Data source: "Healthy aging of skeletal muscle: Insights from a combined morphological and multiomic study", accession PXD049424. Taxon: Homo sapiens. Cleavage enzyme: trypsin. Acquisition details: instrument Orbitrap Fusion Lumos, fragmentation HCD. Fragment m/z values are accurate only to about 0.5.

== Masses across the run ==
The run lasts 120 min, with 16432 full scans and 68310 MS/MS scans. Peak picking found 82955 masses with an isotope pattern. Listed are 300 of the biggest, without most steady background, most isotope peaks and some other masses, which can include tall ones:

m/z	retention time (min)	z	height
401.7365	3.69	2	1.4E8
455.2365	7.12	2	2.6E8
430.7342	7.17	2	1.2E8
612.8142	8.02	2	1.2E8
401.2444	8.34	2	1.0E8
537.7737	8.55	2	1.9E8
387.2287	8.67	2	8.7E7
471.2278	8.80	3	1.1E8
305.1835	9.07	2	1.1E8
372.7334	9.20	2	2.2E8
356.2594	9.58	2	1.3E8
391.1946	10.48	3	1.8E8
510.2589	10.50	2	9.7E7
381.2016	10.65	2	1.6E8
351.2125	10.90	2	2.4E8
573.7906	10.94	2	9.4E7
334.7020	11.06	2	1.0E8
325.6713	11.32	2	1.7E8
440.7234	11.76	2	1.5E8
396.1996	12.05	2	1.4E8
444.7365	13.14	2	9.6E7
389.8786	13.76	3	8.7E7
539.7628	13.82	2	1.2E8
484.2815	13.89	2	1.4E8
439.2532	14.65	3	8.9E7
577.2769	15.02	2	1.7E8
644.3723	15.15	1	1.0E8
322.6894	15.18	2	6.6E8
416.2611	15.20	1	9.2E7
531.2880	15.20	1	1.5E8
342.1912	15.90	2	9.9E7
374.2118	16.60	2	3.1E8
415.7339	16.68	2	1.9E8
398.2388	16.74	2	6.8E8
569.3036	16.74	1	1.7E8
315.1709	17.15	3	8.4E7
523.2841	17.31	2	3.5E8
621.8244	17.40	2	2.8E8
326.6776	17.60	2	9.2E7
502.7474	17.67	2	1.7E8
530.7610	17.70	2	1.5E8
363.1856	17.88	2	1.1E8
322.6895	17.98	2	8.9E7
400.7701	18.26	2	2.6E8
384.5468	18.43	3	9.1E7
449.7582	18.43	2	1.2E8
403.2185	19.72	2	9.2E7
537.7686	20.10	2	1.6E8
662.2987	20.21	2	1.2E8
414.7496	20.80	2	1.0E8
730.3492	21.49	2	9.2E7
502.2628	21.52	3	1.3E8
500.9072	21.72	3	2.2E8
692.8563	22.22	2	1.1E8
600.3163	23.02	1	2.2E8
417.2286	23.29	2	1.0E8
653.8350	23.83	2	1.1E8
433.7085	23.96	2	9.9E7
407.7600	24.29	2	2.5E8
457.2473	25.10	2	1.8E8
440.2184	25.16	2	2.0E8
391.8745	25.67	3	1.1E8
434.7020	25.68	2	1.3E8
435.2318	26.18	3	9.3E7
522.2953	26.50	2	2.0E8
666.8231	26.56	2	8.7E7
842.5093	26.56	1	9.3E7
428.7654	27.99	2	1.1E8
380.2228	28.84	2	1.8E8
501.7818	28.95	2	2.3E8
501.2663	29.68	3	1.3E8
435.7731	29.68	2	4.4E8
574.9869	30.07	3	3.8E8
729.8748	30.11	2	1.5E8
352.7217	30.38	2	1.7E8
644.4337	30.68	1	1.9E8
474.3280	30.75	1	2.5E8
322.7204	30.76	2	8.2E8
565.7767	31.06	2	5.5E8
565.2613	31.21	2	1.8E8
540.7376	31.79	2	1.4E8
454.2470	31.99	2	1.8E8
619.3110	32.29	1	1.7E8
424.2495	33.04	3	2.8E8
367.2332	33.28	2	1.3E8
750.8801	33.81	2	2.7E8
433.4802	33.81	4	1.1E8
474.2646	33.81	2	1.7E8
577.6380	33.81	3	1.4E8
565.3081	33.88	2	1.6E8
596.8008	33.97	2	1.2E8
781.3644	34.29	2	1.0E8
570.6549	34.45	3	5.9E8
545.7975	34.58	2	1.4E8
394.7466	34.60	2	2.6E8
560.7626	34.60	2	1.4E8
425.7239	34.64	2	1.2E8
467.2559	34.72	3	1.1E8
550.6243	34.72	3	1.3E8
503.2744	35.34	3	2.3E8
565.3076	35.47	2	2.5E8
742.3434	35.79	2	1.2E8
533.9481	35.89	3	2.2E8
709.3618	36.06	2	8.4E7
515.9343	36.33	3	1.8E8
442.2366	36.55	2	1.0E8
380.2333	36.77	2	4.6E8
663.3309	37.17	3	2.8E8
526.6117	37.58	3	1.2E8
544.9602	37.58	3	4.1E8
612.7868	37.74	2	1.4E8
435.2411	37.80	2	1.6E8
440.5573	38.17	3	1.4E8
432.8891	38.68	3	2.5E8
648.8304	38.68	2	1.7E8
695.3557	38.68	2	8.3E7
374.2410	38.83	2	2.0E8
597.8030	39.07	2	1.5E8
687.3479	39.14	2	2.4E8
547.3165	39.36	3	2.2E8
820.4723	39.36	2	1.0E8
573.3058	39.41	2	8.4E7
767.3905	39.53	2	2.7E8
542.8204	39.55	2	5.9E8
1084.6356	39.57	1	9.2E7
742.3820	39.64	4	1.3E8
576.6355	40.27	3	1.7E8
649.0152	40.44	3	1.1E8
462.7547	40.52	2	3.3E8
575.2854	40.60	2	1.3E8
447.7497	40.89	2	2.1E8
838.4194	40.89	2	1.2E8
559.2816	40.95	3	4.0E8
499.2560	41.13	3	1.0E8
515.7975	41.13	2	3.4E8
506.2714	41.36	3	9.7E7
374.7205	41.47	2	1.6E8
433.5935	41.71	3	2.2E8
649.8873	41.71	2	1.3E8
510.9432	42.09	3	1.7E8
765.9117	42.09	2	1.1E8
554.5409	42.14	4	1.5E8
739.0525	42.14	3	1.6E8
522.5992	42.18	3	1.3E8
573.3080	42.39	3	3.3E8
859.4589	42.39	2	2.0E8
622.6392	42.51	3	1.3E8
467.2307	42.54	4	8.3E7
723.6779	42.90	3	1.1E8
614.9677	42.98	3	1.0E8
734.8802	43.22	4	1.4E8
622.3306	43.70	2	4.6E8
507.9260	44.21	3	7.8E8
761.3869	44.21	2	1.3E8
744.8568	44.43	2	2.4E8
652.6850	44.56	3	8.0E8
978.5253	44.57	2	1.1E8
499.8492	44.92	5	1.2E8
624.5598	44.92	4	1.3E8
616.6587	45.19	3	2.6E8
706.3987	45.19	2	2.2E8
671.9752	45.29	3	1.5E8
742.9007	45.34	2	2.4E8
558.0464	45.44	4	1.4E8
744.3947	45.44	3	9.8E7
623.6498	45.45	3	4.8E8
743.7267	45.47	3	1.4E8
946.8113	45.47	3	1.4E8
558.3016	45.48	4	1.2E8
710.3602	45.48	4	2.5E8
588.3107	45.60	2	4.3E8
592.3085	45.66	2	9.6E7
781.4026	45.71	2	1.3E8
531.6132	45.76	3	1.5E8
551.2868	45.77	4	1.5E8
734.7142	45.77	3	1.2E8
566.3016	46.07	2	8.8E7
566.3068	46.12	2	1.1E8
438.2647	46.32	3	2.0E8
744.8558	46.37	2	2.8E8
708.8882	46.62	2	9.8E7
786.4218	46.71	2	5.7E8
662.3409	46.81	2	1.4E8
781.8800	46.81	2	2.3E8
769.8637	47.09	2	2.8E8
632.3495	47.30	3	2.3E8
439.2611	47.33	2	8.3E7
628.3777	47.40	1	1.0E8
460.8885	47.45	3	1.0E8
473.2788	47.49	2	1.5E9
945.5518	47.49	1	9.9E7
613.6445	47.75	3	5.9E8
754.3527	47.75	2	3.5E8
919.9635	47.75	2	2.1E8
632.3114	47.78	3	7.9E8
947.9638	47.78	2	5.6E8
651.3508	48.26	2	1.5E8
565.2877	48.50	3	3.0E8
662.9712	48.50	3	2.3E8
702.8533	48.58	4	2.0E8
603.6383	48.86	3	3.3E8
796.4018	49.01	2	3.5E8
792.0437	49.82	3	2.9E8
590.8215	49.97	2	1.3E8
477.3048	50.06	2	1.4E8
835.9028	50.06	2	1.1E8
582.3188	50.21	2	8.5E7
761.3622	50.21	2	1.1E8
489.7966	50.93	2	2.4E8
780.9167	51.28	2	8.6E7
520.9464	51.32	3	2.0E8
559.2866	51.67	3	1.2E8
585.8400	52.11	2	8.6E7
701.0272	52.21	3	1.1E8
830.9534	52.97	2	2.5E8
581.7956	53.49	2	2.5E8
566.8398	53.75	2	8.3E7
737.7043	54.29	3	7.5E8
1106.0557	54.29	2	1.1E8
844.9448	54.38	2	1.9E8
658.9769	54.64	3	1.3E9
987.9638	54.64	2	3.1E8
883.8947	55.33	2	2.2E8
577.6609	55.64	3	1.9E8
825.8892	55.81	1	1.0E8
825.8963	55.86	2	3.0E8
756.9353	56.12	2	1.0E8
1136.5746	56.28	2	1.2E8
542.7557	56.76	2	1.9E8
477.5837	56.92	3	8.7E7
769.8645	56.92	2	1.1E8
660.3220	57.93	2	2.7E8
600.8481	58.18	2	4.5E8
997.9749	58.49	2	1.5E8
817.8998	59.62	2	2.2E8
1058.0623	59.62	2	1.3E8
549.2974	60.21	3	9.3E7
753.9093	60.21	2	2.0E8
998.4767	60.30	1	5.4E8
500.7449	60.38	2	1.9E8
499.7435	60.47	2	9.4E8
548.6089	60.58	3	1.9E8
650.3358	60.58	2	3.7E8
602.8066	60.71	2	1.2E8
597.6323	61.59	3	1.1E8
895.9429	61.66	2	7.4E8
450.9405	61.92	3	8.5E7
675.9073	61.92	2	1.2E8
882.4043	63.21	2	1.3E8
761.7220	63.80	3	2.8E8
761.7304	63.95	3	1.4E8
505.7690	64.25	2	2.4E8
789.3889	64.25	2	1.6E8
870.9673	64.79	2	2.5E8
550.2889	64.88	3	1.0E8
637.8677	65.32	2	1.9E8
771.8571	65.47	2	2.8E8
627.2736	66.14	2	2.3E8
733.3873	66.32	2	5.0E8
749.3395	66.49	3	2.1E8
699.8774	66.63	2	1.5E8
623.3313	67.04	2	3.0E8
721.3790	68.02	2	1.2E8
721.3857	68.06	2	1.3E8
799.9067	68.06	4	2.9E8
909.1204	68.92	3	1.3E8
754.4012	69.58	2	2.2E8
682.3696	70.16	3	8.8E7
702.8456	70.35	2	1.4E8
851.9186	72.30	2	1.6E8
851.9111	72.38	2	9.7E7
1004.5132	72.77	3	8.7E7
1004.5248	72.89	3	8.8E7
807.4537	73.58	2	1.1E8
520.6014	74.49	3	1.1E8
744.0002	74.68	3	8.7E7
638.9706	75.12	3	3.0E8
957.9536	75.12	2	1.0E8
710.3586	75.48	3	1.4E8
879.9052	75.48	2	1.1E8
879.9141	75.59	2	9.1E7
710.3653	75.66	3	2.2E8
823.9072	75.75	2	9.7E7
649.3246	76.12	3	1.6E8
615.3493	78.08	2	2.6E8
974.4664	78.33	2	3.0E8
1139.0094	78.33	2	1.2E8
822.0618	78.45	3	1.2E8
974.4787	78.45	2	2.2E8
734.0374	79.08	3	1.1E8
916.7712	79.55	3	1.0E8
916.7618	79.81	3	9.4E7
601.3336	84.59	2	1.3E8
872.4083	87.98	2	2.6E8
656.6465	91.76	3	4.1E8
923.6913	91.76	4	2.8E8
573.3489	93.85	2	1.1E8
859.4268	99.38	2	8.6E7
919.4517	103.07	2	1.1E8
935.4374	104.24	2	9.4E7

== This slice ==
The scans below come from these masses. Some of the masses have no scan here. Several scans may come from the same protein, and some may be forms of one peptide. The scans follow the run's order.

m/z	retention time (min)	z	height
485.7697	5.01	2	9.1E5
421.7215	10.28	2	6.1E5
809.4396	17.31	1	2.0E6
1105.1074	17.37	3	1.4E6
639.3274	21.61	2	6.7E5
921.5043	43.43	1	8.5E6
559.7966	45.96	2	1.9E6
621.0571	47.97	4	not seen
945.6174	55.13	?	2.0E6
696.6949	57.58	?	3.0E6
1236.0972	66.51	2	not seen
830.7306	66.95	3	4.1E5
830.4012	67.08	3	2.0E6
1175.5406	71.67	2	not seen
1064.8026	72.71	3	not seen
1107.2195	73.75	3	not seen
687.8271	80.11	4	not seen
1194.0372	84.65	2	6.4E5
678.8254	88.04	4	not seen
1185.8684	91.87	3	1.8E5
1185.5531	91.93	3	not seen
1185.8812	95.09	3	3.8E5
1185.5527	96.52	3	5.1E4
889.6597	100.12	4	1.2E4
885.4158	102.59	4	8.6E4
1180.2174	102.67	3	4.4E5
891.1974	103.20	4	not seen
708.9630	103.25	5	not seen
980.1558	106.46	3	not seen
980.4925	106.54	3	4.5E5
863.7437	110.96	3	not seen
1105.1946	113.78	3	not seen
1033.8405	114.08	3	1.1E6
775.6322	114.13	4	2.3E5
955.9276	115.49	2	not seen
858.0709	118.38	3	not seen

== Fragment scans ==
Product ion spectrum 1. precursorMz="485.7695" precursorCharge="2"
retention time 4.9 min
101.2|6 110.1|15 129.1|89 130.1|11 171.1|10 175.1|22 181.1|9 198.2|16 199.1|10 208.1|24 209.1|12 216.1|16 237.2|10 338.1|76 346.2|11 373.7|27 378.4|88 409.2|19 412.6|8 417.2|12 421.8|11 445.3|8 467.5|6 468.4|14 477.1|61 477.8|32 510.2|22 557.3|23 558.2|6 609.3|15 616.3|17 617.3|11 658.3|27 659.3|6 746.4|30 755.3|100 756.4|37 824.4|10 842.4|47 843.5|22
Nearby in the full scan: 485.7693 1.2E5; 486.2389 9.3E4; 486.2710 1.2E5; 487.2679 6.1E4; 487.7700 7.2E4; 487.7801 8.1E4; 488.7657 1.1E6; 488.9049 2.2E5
Assignments: 175.1 y1+ | 557.3 y5+ | 658.3 y6+ | 755.3 y7+ | 378.4 y7++ | 842.4 y8+ | 421.8 y8++ | 216.1 b2+ | 824.4 y8-H2O+ | 198.2 b2-H2O+ | 101.2 a1+ | 477.1 precursor-H2O++ | 558.2 y5+ M+1 | 659.3 y6+ M+1 | 756.4 y7+ M+1 | 843.5 y8+ M+1
Peptide call: KSPTGPLDR, firm

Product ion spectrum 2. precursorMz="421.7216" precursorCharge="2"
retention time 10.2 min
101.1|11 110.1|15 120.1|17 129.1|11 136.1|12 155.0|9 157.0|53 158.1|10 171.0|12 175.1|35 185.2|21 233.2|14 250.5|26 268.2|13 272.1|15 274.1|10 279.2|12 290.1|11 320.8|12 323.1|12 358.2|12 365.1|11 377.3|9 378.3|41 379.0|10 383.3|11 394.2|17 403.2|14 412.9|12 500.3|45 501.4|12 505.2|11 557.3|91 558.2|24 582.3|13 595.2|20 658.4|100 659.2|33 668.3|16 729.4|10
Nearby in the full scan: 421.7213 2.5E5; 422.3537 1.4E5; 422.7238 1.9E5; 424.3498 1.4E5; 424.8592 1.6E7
Compared with scan 1, this peptide measures about 128.10 Da lighter. Recurring here: that scan's y1+, y5+, y6+ and y7++.
Assignments: 175.1 y1+ | 290.1 y2+ | 403.2 y3+ | 500.3 y4+ | 557.3 y5+ | 279.2 y5++ | 658.4 y6+ | 378.3 y7++ | 185.2 b2+ | 668.3 b7+ | 268.2 b3-H2O+ | 157.0 a2+ | 412.9 precursor-H2O++ | 501.4 y4+ M+1 | 558.2 y5+ M+1 | 659.2 y6+ M+1
Peptide call: SPTGPLDR, firm

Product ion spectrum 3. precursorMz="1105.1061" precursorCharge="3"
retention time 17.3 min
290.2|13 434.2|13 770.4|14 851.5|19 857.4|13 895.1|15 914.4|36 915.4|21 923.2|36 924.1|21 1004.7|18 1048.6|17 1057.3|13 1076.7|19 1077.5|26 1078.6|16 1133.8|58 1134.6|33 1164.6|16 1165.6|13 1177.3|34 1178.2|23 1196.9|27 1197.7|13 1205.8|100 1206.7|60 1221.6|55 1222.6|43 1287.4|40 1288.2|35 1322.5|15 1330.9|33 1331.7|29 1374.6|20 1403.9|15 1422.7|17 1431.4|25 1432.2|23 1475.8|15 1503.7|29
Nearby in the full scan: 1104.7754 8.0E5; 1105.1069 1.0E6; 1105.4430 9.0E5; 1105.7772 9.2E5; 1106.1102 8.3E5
Assignments: none made
Peptide call: no confident match

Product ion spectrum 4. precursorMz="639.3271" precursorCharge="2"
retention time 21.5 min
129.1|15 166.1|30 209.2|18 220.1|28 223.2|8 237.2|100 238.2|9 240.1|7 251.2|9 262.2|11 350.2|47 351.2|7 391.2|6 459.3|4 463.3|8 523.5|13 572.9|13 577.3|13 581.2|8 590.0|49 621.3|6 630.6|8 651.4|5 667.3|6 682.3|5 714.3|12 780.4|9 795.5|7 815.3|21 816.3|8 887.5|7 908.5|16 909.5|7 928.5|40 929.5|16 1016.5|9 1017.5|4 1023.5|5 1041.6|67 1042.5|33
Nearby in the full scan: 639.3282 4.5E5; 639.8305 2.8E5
Assignments: 262.2 y2+ | 391.2 y3+ | 577.3 y5+ | 714.3 y6+ | 815.3 y7+ | 928.5 y8+ | 1041.6 y9+ | 590.0 y10++ | 237.2 b2+ | 350.2 b3+ | 463.3 b4+ | 887.5 b8+ | 1016.5 b9+ | 572.9 b10++ | 1023.5 y9-H2O+ | 220.1 b2-NH3+ | 209.2 a2+ | 630.6 precursor-H2O++ | 351.2 b3+ M+1 | 816.3 y7+ M+1 | 929.5 y8+ M+1 | 1017.5 b9+ M+1 | 1042.5 y9+ M+1
Peptide call: VHIITHGEEKD, firm

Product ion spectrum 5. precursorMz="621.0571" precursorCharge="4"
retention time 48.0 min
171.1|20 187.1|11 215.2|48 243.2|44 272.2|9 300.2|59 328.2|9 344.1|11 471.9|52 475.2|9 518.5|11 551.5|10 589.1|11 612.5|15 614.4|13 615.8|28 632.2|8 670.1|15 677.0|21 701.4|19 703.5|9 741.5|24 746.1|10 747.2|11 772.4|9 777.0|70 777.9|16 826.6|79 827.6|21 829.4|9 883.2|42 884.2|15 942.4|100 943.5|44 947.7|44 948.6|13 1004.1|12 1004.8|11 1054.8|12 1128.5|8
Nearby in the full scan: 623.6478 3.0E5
Assignments: 677.0 y12++ | 777.0 y14++ | 518.5 y14+++ | 826.6 y15++ | 551.5 y15+++ | 883.2 y16++ | 589.1 y16+++ | 947.7 y17++ | 632.2 y17+++ | 1004.1 y18++ | 1054.8 y19++ | 703.5 y19+++ | 747.2 y20+++ | 243.2 b2+ | 475.2 b4+ | 215.2 a2+ | 741.5 y7+ or y13++
Peptide call: LEMTLEIVAESEHEERPAGQGR, good

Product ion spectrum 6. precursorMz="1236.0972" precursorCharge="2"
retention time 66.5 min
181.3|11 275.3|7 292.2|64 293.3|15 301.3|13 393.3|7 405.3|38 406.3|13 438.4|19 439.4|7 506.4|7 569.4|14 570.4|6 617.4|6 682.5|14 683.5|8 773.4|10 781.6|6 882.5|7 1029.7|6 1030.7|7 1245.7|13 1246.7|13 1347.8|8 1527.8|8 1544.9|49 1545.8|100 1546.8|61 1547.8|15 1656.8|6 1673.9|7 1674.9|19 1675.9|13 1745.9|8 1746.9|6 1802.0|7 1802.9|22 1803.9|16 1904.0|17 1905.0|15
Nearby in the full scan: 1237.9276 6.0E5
Assignments: none made
Peptide call: unknown

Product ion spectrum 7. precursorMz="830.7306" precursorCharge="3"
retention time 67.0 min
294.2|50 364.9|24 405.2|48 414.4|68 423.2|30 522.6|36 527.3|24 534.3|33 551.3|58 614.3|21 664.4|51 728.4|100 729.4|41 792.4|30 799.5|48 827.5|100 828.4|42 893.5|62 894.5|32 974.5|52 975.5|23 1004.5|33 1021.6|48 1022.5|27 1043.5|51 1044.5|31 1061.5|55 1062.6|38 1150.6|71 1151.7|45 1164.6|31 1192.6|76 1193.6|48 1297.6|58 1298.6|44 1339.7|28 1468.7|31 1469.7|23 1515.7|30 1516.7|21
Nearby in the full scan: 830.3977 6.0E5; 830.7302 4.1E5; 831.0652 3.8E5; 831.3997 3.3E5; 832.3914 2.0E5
Assignments: 294.2 y2+ | 423.2 y3+ | 551.3 y4+ | 664.4 y5+ | 792.4 y6+ | 893.5 y7+ | 1022.5 y8+ | 1298.6 y10+ | 527.3 b6+ | 614.3 b7+ | 728.4 b8+ | 364.9 b8++ | 827.5 b9+ | 414.4 b9++ | 974.5 b10+ | 1061.5 b11+ | 1192.6 b12+ | 1339.7 b13+ | 1468.7 b14+ | 799.5 b15++ | 729.4 b8+ M+1 | 828.4 b9+ M+1 | 894.5 y7+ M+1 | 975.5 b10+ M+1 | 1062.6 b11+ M+1 | 1193.6 b12+ M+1 | 1469.7 b14+ M+1
Peptide call: RAGGANSNVFSMFEQ(deam)TQIQEFK, tentative; alternatively RAGGANSN(deam)VFSMFEQTQIQEFK, speculative; alternatively RAGGANSNVFSMFEQTQIQEFK as its M+1 isotope, speculative

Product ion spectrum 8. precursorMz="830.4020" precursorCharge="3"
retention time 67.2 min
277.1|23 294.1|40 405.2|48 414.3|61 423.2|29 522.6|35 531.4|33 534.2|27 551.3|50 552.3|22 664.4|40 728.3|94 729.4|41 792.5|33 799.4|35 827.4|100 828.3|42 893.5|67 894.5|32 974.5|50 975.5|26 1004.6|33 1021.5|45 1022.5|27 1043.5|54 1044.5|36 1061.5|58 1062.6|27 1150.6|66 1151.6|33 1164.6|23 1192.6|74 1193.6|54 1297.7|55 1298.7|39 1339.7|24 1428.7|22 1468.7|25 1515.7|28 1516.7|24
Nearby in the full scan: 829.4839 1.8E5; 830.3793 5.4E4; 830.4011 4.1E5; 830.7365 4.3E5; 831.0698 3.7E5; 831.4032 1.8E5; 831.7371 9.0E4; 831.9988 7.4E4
Assignments: 294.1 y2+ | 423.2 y3+ | 551.3 y4+ | 664.4 y5+ | 792.5 y6+ | 893.5 y7+ | 1021.5 y8+ | 1150.6 y9+ | 1297.7 y10+ | 1428.7 y11+ | 1515.7 y12+ | 728.3 b8+ | 827.4 b9+ | 414.3 b9++ | 974.5 b10+ | 1061.5 b11+ | 531.4 b11++ | 1192.6 b12+ | 1339.7 b13+ | 1468.7 b14+ | 277.1 y2-NH3+ | 534.2 y4-NH3+ | 1043.5 b11-H2O+ | 1164.6 a12+ | 552.3 y4+ M+1 | 729.4 b8+ M+1 | 828.3 b9+ M+1 | 894.5 y7+ M+1 | 975.5 b10+ M+1 | 1022.5 y8+ M+1 | 1044.5 b11-H2O+ M+1 | 1062.6 b11+ M+1 | 1151.6 y9+ M+1 | 1193.6 b12+ M+1 | 1298.7 y10+ M+1 | 1516.7 y12+ M+1
Peptide call: RAGGANSNVFSMFEQTQIQEFK, firm

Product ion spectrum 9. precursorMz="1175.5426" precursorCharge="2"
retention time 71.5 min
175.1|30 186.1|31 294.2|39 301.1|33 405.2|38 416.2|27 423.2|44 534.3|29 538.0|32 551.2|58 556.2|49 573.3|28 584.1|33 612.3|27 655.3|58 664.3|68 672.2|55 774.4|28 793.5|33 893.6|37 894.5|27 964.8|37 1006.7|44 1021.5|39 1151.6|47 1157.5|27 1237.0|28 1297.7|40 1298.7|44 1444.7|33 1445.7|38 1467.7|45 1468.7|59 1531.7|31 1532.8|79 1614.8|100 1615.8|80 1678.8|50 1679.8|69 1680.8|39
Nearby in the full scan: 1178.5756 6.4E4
Relative to scan 8, this peptide measures about 139.11 Da lighter. Shared peaks include scan 8's y2+, y3+, y4+, y5+, y7+, y8+ and y10+.
Assignments: 294.2 y2+ | 423.2 y3+ | 551.2 y4+ | 664.3 y5+ | 893.6 y7+ | 1021.5 y8+ | 1297.7 y10+ | 1444.7 y11+ | 1531.7 y12+ | 1678.8 y13+ | 186.1 b3+ | 573.3 b7+ | 672.2 b8+ | 534.3 y4-NH3+ | 774.4 y6-H2O+ | 556.2 b7-NH3+ | 655.3 b8-NH3+ | 894.5 y7+ M+1
Peptide call: AGGAN(deam)SNVFSM(ox)FEQTQIQEFK, fair; alternatively AGGANSN(deam)VFSM(ox)FEQTQIQEFK, speculative

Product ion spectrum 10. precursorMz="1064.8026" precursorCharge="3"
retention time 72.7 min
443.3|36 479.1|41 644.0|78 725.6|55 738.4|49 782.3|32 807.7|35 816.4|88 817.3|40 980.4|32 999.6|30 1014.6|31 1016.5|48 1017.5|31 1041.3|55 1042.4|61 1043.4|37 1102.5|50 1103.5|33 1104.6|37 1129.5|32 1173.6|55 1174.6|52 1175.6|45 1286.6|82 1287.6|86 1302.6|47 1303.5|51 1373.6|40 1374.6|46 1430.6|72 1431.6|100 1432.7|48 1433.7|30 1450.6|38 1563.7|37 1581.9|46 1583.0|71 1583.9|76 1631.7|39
Assignments: 479.1 y5+ | 738.4 y7+ | 999.6 y9+ | 1102.5 y10+ | 1173.6 y11+ | 1302.6 y12+ | 1373.6 y13+ | 1430.6 y14+ | 443.3 b5+ | 816.4 b10+ | 1042.4 b12+ | 1286.6 b14+ | 644.0 b14++ | 725.6 b15++ | 782.3 b16++ | 1431.6 b15-H2O+ | 817.3 b10+ M+1 | 1043.4 b12+ M+1 | 1103.5 y10+ M+1 | 1432.7 b15-H2O+ M+1
Peptide call: RGTGAGGDSGPEEDYLSLGAEACNFMQSSSAK, good

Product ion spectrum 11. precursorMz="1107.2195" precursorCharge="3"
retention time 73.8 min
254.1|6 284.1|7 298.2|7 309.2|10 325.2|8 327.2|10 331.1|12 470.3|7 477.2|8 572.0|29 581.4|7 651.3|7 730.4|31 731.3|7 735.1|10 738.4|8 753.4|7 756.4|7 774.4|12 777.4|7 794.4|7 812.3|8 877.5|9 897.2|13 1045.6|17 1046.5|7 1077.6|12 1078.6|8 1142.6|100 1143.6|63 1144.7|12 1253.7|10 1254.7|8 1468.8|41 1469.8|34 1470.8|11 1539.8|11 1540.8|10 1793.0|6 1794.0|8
Assignments: 730.4 y7+ | 877.5 y8+ | 1045.6 y10+ | 1142.6 y11+ | 572.0 y11++ | 1468.8 y14+ | 735.1 y14++ | 1539.8 y15+ | 1793.0 y18+ | 897.2 y18++ | 477.2 b5+ | 774.4 b8+ | 1253.7 b13+ | 812.3 b16++ | 756.4 b8-H2O+ | 331.1 b4-H2O+ or y3+ | 731.3 y7+ M+1 | 1046.5 y10+ M+1 | 1143.6 y11+ M+1 | 1254.7 b13+ M+1 | 1469.8 y14+ M+1 | 1540.8 y15+ M+1 | 1794.0 y18+ M+1
Peptide call: SSSSQPVTPVSPVWSPGVAPTQPPAFPTSNPSK as its M+1 isotope, speculative; alternatively SSSSQPVTPVSPVWSPGVAPTQ(deam)PPAFPTSNPSK, speculative

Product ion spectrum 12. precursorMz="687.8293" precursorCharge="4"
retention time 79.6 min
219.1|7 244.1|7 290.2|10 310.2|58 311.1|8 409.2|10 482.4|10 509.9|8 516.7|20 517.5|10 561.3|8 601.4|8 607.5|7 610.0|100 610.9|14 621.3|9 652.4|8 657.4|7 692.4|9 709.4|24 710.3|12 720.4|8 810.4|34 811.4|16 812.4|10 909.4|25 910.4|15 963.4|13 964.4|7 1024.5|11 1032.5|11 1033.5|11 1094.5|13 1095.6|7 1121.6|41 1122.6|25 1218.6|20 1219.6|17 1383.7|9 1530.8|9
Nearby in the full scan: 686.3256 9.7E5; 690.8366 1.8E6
Assignments: 310.2 y2+ | 652.4 y5+ | 709.4 y6+ | 810.4 y7+ | 909.4 y8+ | 1024.5 y9+ | 1121.6 y10+ | 561.3 y10++ | 1218.6 y11+ | 610.0 y11++ | 621.3 b5+ | 720.4 b6+ | 963.4 b8+ | 482.4 b8++ | 1094.5 b9+ | 1383.7 b12+ | 1530.8 b13+ | 692.4 b12++ or a6+ | 710.3 y6+ M+1 | 811.4 y7+ M+1 | 910.4 y8+ M+1 | 964.4 b8+ M+1 | 1095.6 b9+ M+1 | 1122.6 y10+ M+1 | 1219.6 y11+ M+1
Peptide call: FSKEEVDQMFAAFPPDVTGNLDYK, firm

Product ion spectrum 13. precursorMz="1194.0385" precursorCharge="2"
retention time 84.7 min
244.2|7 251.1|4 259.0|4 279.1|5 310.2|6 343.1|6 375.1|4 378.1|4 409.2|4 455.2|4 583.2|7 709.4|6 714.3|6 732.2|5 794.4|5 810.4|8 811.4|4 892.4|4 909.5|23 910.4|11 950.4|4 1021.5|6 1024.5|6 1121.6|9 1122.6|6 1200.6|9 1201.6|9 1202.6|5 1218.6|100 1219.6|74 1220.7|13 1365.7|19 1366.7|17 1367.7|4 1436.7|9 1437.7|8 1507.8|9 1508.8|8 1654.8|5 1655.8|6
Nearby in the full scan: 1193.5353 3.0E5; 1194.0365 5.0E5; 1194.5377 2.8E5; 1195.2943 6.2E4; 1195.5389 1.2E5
Assignments: 310.2 y2+ | 1219.6 y11+ | 1366.7 y12+ | 1437.7 y13+ | 1508.8 y14+ | 1655.8 y15+ | 259.0 b2+ | 732.2 b6+ | 950.4 b8+ | 1021.5 b9+ | 794.4 y7-NH3+ | 892.4 y8-H2O+ | 1201.6 y11-H2O+ | 455.2 b4-H2O+ | 583.2 b5-H2O+ | 714.3 b6-H2O+ | 1220.7 y11+ M+1 | 1367.7 y12+ M+1
Peptide call: EEVDQMFAAFPPDVTGN(deam)LDYK, speculative; alternatively EEVDQMFAAFPPDVTGNLDYK as its M+1 isotope, speculative

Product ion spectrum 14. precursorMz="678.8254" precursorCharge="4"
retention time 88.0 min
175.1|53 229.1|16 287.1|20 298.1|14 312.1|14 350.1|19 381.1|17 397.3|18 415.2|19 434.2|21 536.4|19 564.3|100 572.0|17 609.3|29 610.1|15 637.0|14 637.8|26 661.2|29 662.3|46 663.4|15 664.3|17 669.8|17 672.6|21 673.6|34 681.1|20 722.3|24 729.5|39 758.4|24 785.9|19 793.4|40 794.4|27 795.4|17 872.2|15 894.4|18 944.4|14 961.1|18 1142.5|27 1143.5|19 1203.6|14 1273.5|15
Assignments: 175.1 y1+ | 312.1 y2+ | 415.2 y3+ | 758.4 y6+ | 944.4 y7+ | 1273.5 y11+ | 672.6 y12++ | 729.5 y13++ | 785.9 y14++ | 381.1 b4+ | 609.3 b6+ | 722.3 b7+ | 793.4 b8+ | 397.3 b8++ | 536.4 b10++ | 1142.5 b11+ | 572.0 b11++ | 610.1 b6+ M+1 | 1143.5 b11+ M+1
Peptide call: GHDAPMIAYDALLAAGNSWTELCHR, good

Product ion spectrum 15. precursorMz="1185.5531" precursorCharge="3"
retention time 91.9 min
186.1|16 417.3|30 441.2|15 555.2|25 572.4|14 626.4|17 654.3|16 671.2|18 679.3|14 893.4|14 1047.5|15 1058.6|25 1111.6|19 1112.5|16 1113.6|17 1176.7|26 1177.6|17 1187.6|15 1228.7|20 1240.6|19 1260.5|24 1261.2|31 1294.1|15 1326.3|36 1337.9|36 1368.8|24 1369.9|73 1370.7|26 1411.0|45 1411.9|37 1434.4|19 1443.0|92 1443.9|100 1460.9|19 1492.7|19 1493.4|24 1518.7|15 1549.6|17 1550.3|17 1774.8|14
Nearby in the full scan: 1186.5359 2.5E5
Assignments: 417.3 y3+ | 679.3 y5+ | 893.4 y7+ | 1111.6 y9+ | 1240.6 y10+ | 1368.8 y11+ | 1260.5 y20++ | 1443.0 y23++ | 1549.6 y25++ | 186.1 b3+ | 572.4 b7+ | 671.2 b8+ | 441.2 b6-NH3+ | 555.2 b7-NH3+ | 654.3 b8-NH3+ | 1112.5 y9+ M+1
Peptide call: AGGANSNVFSMFEQTQIQEFKEAFTIM(ox)DQNR, good

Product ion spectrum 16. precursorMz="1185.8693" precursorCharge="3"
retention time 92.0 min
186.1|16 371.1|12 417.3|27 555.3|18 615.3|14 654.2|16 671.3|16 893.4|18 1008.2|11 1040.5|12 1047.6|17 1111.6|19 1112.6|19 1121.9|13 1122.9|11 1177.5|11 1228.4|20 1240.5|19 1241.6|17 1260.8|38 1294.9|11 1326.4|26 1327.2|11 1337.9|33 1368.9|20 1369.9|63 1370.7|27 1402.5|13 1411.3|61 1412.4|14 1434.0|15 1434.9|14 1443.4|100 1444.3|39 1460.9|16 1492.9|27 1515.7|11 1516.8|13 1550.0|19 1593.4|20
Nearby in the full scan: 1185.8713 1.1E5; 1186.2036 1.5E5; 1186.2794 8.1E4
Assignments: 417.3 y3+ | 893.4 y7+ | 1040.5 y8+ | 1111.6 y9+ | 1240.5 y10+ | 1515.7 y12+ | 1008.2 y16++ | 1260.8 y20++ | 1326.4 y21++ | 1369.9 y22++ | 1443.4 y23++ | 1492.9 y24++ | 1550.0 y25++ | 1593.4 y26++ | 186.1 b3+ | 371.1 b5+ | 671.3 b8+ | 555.3 b7-NH3+ | 1241.6 y10+ M+1 | 1516.8 y12+ M+1
Peptide call: AGGANSNVFSMFEQTQ(deam)IQEFKEAFTIM(ox)DQNR, tentative; alternatively AGGANSNVFSMFEQTQIQ(deam)EFKEAFTIM(ox)DQNR, speculative; alternatively AGGANSNVFSMFEQ(deam)TQIQEFKEAFTIM(ox)DQNR, speculative

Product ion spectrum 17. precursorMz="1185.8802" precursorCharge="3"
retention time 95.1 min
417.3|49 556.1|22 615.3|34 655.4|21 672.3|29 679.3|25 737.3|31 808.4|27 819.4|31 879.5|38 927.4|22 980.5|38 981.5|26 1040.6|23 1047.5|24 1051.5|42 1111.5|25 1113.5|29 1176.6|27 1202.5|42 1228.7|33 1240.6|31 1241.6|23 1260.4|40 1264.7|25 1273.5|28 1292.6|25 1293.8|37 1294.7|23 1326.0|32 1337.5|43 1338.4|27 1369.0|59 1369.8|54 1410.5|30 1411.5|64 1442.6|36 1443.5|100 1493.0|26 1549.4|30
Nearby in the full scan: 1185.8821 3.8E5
Assignments: 417.3 y3+ | 679.3 y5+ | 1040.6 y8+ | 1111.5 y9+ | 1240.6 y10+ | 1260.4 y20++ | 1326.0 y21++ | 1369.0 y22++ | 1442.6 y23++ | 1549.4 y25++ | 672.3 b8+ | 819.4 b9+ | 1241.6 y10+ M+1
Peptide call: AGGAN(deam)SNVFSMFEQTQIQEFKEAFTIM(ox)DQNR, speculative; alternatively AGGANSN(deam)VFSMFEQTQIQEFKEAFTIM(ox)DQNR, speculative; alternatively AGGANSNVFSMFEQTQ(deam)IQEFKEAFTIM(ox)DQNR, speculative; alternatively AGGANSNVFSMFEQTQIQ(deam)EFKEAFTIM(ox)DQNR, speculative

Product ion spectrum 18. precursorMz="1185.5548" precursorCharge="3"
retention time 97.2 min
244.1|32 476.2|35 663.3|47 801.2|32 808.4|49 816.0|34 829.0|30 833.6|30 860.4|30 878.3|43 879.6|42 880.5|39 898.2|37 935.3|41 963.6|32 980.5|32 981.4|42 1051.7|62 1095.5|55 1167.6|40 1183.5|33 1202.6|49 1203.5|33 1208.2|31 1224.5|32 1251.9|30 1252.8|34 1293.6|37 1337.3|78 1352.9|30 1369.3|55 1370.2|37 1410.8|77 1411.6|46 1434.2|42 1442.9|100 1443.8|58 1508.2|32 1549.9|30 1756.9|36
Assignments: 663.3 y5+ | 1095.5 y9+ | 1224.5 y10+ | 1352.9 y11+ | 1756.9 y14+ | 935.3 y15++ | 1251.9 y20++ | 1369.3 y22++ | 1442.9 y23++
Peptide call: AGGANSNVFSM(ox)FEQTQIQEFKEAFTIMDQNR, good

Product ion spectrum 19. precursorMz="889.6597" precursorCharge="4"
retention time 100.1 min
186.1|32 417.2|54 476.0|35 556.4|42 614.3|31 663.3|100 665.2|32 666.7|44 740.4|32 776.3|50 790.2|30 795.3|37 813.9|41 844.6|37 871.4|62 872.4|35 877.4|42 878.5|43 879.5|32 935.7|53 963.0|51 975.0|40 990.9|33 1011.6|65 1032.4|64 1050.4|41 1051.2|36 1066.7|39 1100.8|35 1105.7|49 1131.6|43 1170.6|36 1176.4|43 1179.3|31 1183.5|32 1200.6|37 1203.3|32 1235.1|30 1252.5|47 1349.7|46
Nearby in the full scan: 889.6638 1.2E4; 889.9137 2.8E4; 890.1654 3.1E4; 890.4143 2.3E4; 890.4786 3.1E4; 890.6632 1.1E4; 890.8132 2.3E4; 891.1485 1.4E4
Assignments: 417.2 y3+ | 663.3 y5+ | 776.3 y6+ | 877.4 y7+ | 1050.4 y17++ | 1179.3 y19++ | 1252.5 y20++ | 1100.8 y27+++ | 186.1 b3+
Peptide call: AGGANSNVFSM(ox)FEQTQIQ(deam)EFKEAFTIMDQNR, tentative; alternatively AGGANSNVFSM(ox)FEQTQ(deam)IQEFKEAFTIMDQNR, speculative; alternatively AGGAN(deam)SNVFSM(ox)FEQTQIQEFKEAFTIMDQNR, speculative; alternatively AGGANSNVFSM(ox)FEQ(deam)TQIQEFKEAFTIMDQNR, speculative

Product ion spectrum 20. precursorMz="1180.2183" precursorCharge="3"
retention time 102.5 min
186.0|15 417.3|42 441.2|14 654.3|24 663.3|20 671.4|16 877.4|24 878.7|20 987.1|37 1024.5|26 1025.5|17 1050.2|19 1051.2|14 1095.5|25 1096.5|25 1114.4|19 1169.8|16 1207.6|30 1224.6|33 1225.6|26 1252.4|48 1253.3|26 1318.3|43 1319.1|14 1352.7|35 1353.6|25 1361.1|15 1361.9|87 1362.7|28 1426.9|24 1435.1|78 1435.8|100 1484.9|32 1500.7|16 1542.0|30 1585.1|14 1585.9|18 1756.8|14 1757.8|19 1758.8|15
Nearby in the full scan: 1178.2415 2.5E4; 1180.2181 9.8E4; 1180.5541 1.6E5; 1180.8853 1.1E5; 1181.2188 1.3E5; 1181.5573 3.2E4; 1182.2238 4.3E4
Relative to scan 15, the neutral mass is about 16.00 Da lighter. The peaks in common include that scan's b3+, b8+ and y3+. Moved by the same mass: scan 15's y5+ to 663.3, y7+ to 877.4, y9+ to 1095.5, y10+ to 1224.6, y11+ to 1352.7.
Assignments: 417.3 y3+ | 663.3 y5+ | 877.4 y7+ | 1024.5 y8+ | 1095.5 y9+ | 1224.6 y10+ | 1352.7 y11+ | 1756.8 y14+ | 1050.2 y17++ | 1114.4 y18++ | 1252.4 y20++ | 1361.1 y22++ | 1435.1 y23++ | 1585.1 y26++ | 186.0 b3+ | 671.4 b8+ | 1169.8 y19-H2O++ | 441.2 b6-NH3+ | 654.3 b8-NH3+ | 1025.5 y8+ M+1 | 1225.6 y10+ M+1 | 1353.6 y11+ M+1
Peptide call: AGGANSNVFSMFEQTQIQEFKEAFTIMDQNR, firm

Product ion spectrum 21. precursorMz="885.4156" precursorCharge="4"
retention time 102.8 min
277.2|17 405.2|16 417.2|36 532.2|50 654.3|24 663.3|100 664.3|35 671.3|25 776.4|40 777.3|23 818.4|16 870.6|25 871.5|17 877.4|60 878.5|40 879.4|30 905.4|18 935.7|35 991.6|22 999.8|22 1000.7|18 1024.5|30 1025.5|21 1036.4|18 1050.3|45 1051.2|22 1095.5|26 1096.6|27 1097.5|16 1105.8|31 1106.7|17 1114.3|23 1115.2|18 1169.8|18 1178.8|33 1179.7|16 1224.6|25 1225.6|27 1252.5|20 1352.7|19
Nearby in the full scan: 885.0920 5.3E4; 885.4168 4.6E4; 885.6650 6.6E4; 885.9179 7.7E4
The same neutral mass as scan 20, at another charge and at about the same time. Recurring here: that scan's y7+, y8+, y9+, y10+, y11+, y17++, y18++ and y20++.
Assignments: 417.2 y3+ | 532.2 y4+ | 663.3 y5+ | 776.4 y6+ | 877.4 y7+ | 1024.5 y8+ | 1095.5 y9+ | 1224.6 y10+ | 1352.7 y11+ | 935.7 y15++ | 999.8 y16++ | 1050.3 y17++ | 1114.3 y18++ | 1178.8 y19++ | 1252.5 y20++ | 671.3 b8+ | 818.4 b9+ | 905.4 b10+ | 1036.4 b11+ | 654.3 b8-NH3+ | 664.3 y5+ M+1 | 777.3 y6+ M+1 | 878.5 y7+ M+1 | 1025.5 y8+ M+1
Peptide call: AGGANSNVFSMFEQTQIQEFKEAFTIMDQNR, firm

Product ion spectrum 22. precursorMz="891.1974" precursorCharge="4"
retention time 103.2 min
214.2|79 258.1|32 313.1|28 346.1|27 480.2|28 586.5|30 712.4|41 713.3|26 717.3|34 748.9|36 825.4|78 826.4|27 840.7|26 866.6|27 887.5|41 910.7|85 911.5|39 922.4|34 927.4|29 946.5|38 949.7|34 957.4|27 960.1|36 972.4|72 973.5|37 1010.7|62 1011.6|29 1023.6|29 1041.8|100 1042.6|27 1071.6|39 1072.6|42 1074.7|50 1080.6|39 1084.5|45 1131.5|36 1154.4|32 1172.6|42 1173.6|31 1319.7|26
Assignments: 480.2 y4+ | 712.4 y6+ | 825.4 y7+ | 972.4 y8+ | 1071.6 y9+ | 1172.6 y10+ | 1319.7 y11+ | 1010.7 y18++ | 1074.7 y19++ | 1131.5 y20++ | 214.2 b2+ | 313.1 b3+ | 960.1 b17++ | 1023.6 b9-H2O+ | 826.4 y7+ M+1 | 973.5 y8+ M+1 | 1173.6 y10+ M+1
Peptide call: VNVKNEEIDEMIKEAPGPINFTVFLTMFGEK with a sodium ion in place of a proton (+21.982 Da); the site is not settled, good

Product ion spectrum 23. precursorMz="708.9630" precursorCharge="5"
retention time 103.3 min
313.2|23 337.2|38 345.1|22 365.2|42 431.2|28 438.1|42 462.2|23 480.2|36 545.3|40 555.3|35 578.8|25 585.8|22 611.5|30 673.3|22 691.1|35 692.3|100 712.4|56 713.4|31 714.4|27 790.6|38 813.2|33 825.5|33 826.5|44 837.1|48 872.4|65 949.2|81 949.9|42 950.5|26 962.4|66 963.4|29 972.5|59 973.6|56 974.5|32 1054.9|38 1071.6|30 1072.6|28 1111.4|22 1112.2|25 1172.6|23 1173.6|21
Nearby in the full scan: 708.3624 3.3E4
Assignments: 480.2 y4+ | 611.5 y5+ | 712.4 y6+ | 825.5 y7+ | 972.5 y8+ | 1071.6 y9+ | 1172.6 y10+ | 313.2 b3+ | 555.3 b5+ | 585.8 b10++ | 949.2 b17++ | 462.2 y4-H2O+ | 872.4 y23+++ or b15++ | 1111.4 b20++ or y20-H2O++ | 713.4 y6+ M+1 | 1173.6 y10+ M+1
Peptide call: VNVKNEEIDEMIKEAPGPINFTVFLTMFGEK as its M+1 isotope, good

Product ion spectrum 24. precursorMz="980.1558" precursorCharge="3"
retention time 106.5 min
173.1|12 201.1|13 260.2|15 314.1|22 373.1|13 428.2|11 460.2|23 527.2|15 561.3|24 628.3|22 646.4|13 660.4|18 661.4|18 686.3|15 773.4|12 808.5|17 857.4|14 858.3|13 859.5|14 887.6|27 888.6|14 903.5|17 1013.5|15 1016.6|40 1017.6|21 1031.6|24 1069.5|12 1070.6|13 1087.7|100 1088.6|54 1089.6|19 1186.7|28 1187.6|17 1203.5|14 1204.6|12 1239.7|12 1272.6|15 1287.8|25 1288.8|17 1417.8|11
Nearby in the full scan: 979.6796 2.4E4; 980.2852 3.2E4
Assignments: 260.2 y2+ | 460.2 y4+ | 561.3 y5+ | 660.4 y6+ | 773.4 y7+ | 887.6 y8+ | 1016.6 y9+ | 1087.7 y10+ | 1186.7 y11+ | 1287.8 y12+ | 646.4 b7+ | 903.5 b10+ | 1031.6 b11+ | 1203.5 b13+ | 859.5 y16-H2O++ | 527.2 b6-H2O+ | 628.3 b7-H2O+ | 1013.5 b11-H2O+ | 1272.6 b14-H2O+ | 1070.6 y10-NH3+ or b12-H2O+ | 888.6 y8+ M+1 | 1017.6 y9+ M+1 | 1187.6 y11+ M+1 | 1204.6 b13+ M+1 | 1288.8 y12+ M+1
Peptide call: LGTSDATGSLQGDSMTETVAENIVTSILK, firm

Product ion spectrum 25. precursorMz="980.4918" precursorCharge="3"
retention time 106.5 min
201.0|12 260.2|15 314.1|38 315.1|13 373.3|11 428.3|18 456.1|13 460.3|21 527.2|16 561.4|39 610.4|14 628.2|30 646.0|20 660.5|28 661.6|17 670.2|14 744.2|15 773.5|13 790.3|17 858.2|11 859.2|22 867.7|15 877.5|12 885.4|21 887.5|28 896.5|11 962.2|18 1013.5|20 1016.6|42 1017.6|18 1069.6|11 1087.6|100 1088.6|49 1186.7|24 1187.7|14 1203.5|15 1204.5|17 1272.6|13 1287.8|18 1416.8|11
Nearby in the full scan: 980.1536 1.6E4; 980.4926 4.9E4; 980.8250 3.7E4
Assignments: 260.2 y2+ | 373.3 y3+ | 460.3 y4+ | 561.4 y5+ | 660.5 y6+ | 773.5 y7+ | 887.5 y8+ | 1016.6 y9+ | 1087.6 y10+ | 1186.7 y11+ | 1287.8 y12+ | 1416.8 y13+ | 790.3 b9+ | 1203.5 b13+ | 646.0 b14++ | 962.2 b20++ | 1069.6 y10-H2O+ | 527.2 b6-H2O+ | 628.2 b7-H2O+ | 885.4 b10-H2O+ | 1013.5 b11-H2O+ | 1017.6 y9+ M+1 | 1187.7 y11+ M+1
Peptide call: LGTSDATGSLQGDSMTETVAENIVTSILK as its M+1 isotope, good

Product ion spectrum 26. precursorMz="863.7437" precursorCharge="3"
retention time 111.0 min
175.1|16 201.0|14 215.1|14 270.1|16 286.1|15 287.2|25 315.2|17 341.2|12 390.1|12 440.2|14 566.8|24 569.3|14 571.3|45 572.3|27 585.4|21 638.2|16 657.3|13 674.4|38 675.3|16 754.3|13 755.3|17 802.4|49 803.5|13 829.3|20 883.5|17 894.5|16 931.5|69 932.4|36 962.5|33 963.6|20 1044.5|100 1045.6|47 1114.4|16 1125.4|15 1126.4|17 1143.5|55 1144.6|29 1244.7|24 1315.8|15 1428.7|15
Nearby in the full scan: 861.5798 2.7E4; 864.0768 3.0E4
Assignments: 175.1 y1+ | 571.3 y5+ | 286.1 y5++ | 674.4 y6+ | 802.4 y7+ | 931.5 y8+ | 1044.5 y9+ | 1244.7 y11+ | 1315.8 y12+ | 315.2 b2+ | 754.3 b7+ | 883.5 b8+ | 894.5 b16++ | 657.3 y6-NH3+ | 1125.4 b10-H2O+ | 1126.4 b10-NH3+ | 287.2 a2+ | 638.2 b6-NH3+ or b11++ | 1143.5 b10+ or y10+ | 1428.7 b13-H2O+ or y13-H2O+ | 675.3 y6+ M+1 | 803.5 y7+ M+1 | 932.4 y8+ M+1 | 1045.6 y9+ M+1
Peptide call: QWPGDAVEMEMATVLEQCPSIVR, good

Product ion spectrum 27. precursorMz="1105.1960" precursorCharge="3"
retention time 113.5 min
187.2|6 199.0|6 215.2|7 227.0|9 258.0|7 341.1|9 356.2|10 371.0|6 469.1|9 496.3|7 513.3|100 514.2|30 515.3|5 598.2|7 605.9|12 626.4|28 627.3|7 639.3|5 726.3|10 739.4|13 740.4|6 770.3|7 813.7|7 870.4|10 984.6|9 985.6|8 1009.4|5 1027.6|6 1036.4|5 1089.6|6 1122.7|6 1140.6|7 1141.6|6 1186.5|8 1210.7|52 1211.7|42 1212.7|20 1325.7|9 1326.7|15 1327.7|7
Assignments: 513.3 y5+ | 626.4 y6+ | 739.4 y7+ | 870.4 y8+ | 984.6 y9+ | 1210.7 y11+ | 605.9 y11++ | 1325.7 y12+ | 215.2 b2+ | 770.3 b7+ | 1027.6 b9+ | 1140.6 b10+ | 496.3 y5-NH3+ | 639.3 b6-H2O+ | 1009.4 b9-H2O+ | 1122.7 b10-H2O+ | 187.2 a2+ | 514.2 y5+ M+1 | 627.3 y6+ M+1 | 740.4 y7+ M+1 | 1141.6 b10+ M+1 | 1211.7 y11+ M+1
Peptide call: TLSPEELEQLDCELQEMDPENMLLPAGLR, good

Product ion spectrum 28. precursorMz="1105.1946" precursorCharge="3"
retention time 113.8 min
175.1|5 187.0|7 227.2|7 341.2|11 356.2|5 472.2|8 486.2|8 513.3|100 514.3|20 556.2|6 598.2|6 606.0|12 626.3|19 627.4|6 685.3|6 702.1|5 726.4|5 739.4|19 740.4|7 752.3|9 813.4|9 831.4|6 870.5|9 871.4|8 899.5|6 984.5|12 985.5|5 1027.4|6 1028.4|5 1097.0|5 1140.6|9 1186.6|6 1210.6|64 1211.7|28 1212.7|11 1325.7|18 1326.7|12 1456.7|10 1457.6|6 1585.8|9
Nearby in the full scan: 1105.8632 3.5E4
The same precursor as scan 27 and at about the same time. Recurring here: scan 27's y5+, y6+, y7+, y8+, y9+, y11+, y11++ and y12+.
Assignments: 175.1 y1+ | 513.3 y5+ | 626.3 y6+ | 739.4 y7+ | 870.5 y8+ | 984.5 y9+ | 1210.6 y11+ | 606.0 y11++ | 1325.7 y12+ | 1456.7 y13+ | 1585.8 y14+ | 899.5 b8+ | 1027.4 b9+ | 1140.6 b10+ | 752.3 b7-H2O+ | 187.0 a2+ | 514.3 y5+ M+1 | 627.4 y6+ M+1 | 740.4 y7+ M+1 | 985.5 y9+ M+1 | 1028.4 b9+ M+1 | 1211.7 y11+ M+1 | 1326.7 y12+ M+1 | 1457.6 y13+ M+1
Peptide call: TLSPEELEQLDCELQEMDPENMLLPAGLR, good

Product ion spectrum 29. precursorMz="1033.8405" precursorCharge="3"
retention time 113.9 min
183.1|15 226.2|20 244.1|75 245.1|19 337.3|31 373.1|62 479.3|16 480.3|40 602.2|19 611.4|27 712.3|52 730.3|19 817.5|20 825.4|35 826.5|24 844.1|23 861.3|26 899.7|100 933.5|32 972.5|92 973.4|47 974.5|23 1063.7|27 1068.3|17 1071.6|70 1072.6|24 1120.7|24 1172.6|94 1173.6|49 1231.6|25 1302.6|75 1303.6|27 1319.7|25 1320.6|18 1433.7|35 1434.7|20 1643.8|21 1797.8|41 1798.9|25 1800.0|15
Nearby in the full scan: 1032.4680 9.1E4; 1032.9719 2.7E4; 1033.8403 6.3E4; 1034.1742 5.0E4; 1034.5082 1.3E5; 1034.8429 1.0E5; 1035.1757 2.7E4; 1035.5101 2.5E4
Relative to scan 22, the neutral mass is about 462.26 Da lighter. Recurring here: scan 22's y4+, y6+, y7+, y8+, y9+, y10+ and y11+.
Assignments: 480.3 y4+ | 611.4 y5+ | 712.3 y6+ | 825.4 y7+ | 972.5 y8+ | 1071.6 y9+ | 1172.6 y10+ | 1319.7 y11+ | 1433.7 y12+ | 1643.8 y14+ | 1797.8 y16+ | 899.7 y16++ | 1063.7 y19++ | 244.1 b2+ | 373.1 b3+ | 730.3 b6+ | 861.3 b7+ | 1231.6 b10+ | 1302.6 b11+ | 226.2 b2-H2O+ | 973.4 y8+ M+1 | 1072.6 y9+ M+1 | 1173.6 y10+ M+1 | 1303.6 b11+ M+1 | 1320.6 y11+ M+1 | 1434.7 y12+ M+1 | 1798.9 y16+ M+1
Peptide call: NEEIDEMIKEAPGPINFTVFLTMFGEK, firm

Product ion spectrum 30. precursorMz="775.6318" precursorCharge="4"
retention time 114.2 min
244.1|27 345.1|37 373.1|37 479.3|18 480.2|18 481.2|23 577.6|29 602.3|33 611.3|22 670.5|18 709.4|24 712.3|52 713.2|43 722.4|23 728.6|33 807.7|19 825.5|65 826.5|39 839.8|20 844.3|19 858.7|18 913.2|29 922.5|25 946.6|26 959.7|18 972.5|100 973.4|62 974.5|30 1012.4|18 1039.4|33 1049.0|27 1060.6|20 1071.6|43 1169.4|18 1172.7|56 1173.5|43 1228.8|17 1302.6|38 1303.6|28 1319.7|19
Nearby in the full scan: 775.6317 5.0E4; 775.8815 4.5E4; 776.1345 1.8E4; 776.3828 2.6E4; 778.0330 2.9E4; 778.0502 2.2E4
Same neutral mass as scan 29, in a different charge state and at about the same time. The peaks in common include that scan's y4+, y5+, y6+, y7+, y8+, y9+, y10+ and y11+.
Assignments: 480.2 y4+ | 611.3 y5+ | 712.3 y6+ | 825.5 y7+ | 972.5 y8+ | 1071.6 y9+ | 1172.7 y10+ | 1319.7 y11+ | 709.4 y19+++ | 244.1 b2+ | 373.1 b3+ | 1302.6 b11+ | 728.6 b13++ | 844.3 b7-NH3+ | 345.1 a3+ | 826.5 y7+ M+1 | 973.4 y8+ M+1 | 1173.5 y10+ M+1 | 1303.6 b11+ M+1
Peptide call: NEEIDEMIKEAPGPINFTVFLTMFGEK, firm

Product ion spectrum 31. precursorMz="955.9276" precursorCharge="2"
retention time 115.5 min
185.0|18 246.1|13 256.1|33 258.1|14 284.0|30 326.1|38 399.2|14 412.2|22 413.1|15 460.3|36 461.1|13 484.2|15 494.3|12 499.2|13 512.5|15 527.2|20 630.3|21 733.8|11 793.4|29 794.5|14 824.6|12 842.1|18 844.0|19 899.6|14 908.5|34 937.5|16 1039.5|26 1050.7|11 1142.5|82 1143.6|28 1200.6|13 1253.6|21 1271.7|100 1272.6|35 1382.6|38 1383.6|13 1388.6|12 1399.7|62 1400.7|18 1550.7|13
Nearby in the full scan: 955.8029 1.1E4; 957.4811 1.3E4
Assignments: 246.1 y2+ | 460.3 y4+ | 630.3 y6+ | 908.5 y8+ | 1039.5 y9+ | 1142.5 y10+ | 1271.7 y11+ | 1399.7 y12+ | 842.1 y14++ | 899.6 y15++ | 326.1 b3+ | 1253.6 y11-H2O+ | 1382.6 y12-NH3+ | 494.3 b4-H2O+ | 484.2 a4+ | 793.4 y7+ or y13++ | 461.1 y4+ M+1 | 1143.6 y10+ M+1 | 1272.6 y11+ M+1 | 1383.6 y12-NH3+ M+1 | 1400.7 y12+ M+1
Peptide call: [+42.0106]-ADPWQECMDYAVTLAR, good

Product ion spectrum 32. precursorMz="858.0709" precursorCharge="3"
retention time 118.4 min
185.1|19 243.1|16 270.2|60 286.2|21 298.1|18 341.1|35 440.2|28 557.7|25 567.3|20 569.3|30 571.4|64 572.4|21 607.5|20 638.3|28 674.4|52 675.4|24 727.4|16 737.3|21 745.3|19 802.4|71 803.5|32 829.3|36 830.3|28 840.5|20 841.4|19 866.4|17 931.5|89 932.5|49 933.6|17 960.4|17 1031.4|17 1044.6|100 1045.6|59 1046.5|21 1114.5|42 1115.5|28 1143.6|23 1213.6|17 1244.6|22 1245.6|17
Relative to scan 26, the neutral mass is about 17.02 Da lighter. Recurring here: scan 26's y5+, y5++, y6+, y7+, y8+, y9+ and y11+. Moved by the same mass: scan 26's b2+ to 298.1, b7+ to 737.3, b8+ to 866.4.
Assignments: 571.4 y5+ | 286.2 y5++ | 674.4 y6+ | 802.4 y7+ | 931.5 y8+ | 1044.6 y9+ | 1143.6 y10+ | 1244.6 y11+ | 298.1 b2+ | 567.3 b5+ | 638.3 b6+ | 737.3 b7+ | 866.4 b8+ | 270.2 a2+ | 572.4 y5+ M+1 | 675.4 y6+ M+1 | 803.5 y7+ M+1 | 932.5 y8+ M+1 | 1045.6 y9+ M+1 | 1245.6 y11+ M+1
Peptide call: [-17.0265]-QWPGDAVEMEMATVLEQCPSIVR, good

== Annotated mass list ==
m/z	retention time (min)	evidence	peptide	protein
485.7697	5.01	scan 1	KSPTGPLDR	TMOD4
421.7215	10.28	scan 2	SPTGPLDR	TMOD4
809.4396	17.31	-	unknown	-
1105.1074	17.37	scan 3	unknown	-
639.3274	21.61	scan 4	VHIITHGEEKD	MYL2
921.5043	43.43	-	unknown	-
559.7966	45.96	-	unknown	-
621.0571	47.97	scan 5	LEMTLEIVAESEHEERPAGQGR	DYSF
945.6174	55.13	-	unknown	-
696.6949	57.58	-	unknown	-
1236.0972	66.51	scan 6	unknown	-
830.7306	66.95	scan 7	RAGGANSNVFSMFEQ(deam)TQIQEFK (modification uncertain)	MYL2
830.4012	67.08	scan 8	RAGGANSNVFSMFEQTQIQEFK	MYL2
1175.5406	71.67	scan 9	AGGAN(deam)SNVFSM(ox)FEQTQIQEFK (site uncertain)	MYL2
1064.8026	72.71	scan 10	RGTGAGGDSGPEEDYLSLGAEACNFMQSSSAK	SYNPO2
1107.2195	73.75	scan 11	SSSSQPVTPVSPVWSPGVAPTQPPAFPTSNPSK as its M+1 isotope (only a guess)	SYNPO2, if the peptide is right
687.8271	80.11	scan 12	FSKEEVDQMFAAFPPDVTGNLDYK	MYL2
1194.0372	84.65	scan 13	EEVDQMFAAFPPDVTGN(deam)LDYK (only a guess)	MYL2, if the peptide is right
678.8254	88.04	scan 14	GHDAPMIAYDALLAAGNSWTELCHR	ADPRHL1
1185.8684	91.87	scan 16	AGGANSNVFSMFEQTQ(deam)IQEFKEAFTIM(ox)DQNR (site uncertain)	MYL2
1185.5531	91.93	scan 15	AGGANSNVFSMFEQTQIQEFKEAFTIM(ox)DQNR	MYL2
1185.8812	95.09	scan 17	AGGAN(deam)SNVFSMFEQTQIQEFKEAFTIM(ox)DQNR (only a guess)	MYL2, if the peptide is right
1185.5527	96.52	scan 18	AGGANSNVFSM(ox)FEQTQIQEFKEAFTIMDQNR	MYL2
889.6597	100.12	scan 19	AGGANSNVFSM(ox)FEQTQIQ(deam)EFKEAFTIMDQNR (uncertain)	MYL2, if the peptide is right
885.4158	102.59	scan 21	AGGANSNVFSMFEQTQIQEFKEAFTIMDQNR	MYL2
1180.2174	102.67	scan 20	AGGANSNVFSMFEQTQIQEFKEAFTIMDQNR	MYL2
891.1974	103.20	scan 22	VNVKNEEIDEMIKEAPGPINFTVFLTMFGEK with a sodium ion in place of a proton (+21.982 Da); the site is not settled	MYL2
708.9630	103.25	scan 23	VNVKNEEIDEMIKEAPGPINFTVFLTMFGEK as its M+1 isotope	MYL2
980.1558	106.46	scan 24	LGTSDATGSLQGDSMTETVAENIVTSILK	SYNM
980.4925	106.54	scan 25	LGTSDATGSLQGDSMTETVAENIVTSILK as its M+1 isotope	SYNM
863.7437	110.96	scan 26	QWPGDAVEMEMATVLEQCPSIVR	TMOD4
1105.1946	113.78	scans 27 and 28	TLSPEELEQLDCELQEMDPENMLLPAGLR	TMOD4
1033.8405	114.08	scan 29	NEEIDEMIKEAPGPINFTVFLTMFGEK	MYL2
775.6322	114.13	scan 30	NEEIDEMIKEAPGPINFTVFLTMFGEK	MYL2
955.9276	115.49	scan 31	[+42.0106]-ADPWQECMDYAVTLAR	IMPA1
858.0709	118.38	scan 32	[-17.0265]-QWPGDAVEMEMATVLEQCPSIVR	TMOD4

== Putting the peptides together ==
- Scans 1, 2, 26, 27, 28 and 32: 4 peptides of Tropomodulin-4 (TMOD4, Q9NZQ9). These scans cover residues 22-50, 57-65 and 292-314 of its 345 residues.
- Scans 4, 7, 8, 9, 12, 15, 16, 18, 20, 21, 22, 23, 29 and 30: 7 peptides of Myosin regulatory light chain 2, ventricular/cardiac muscle isoform (MYL2, P10916). These scans cover residues 9-40, 59-89, 130-153 and 156-166 of its 166 residues. Scans 13, 17 and 19 may belong here too.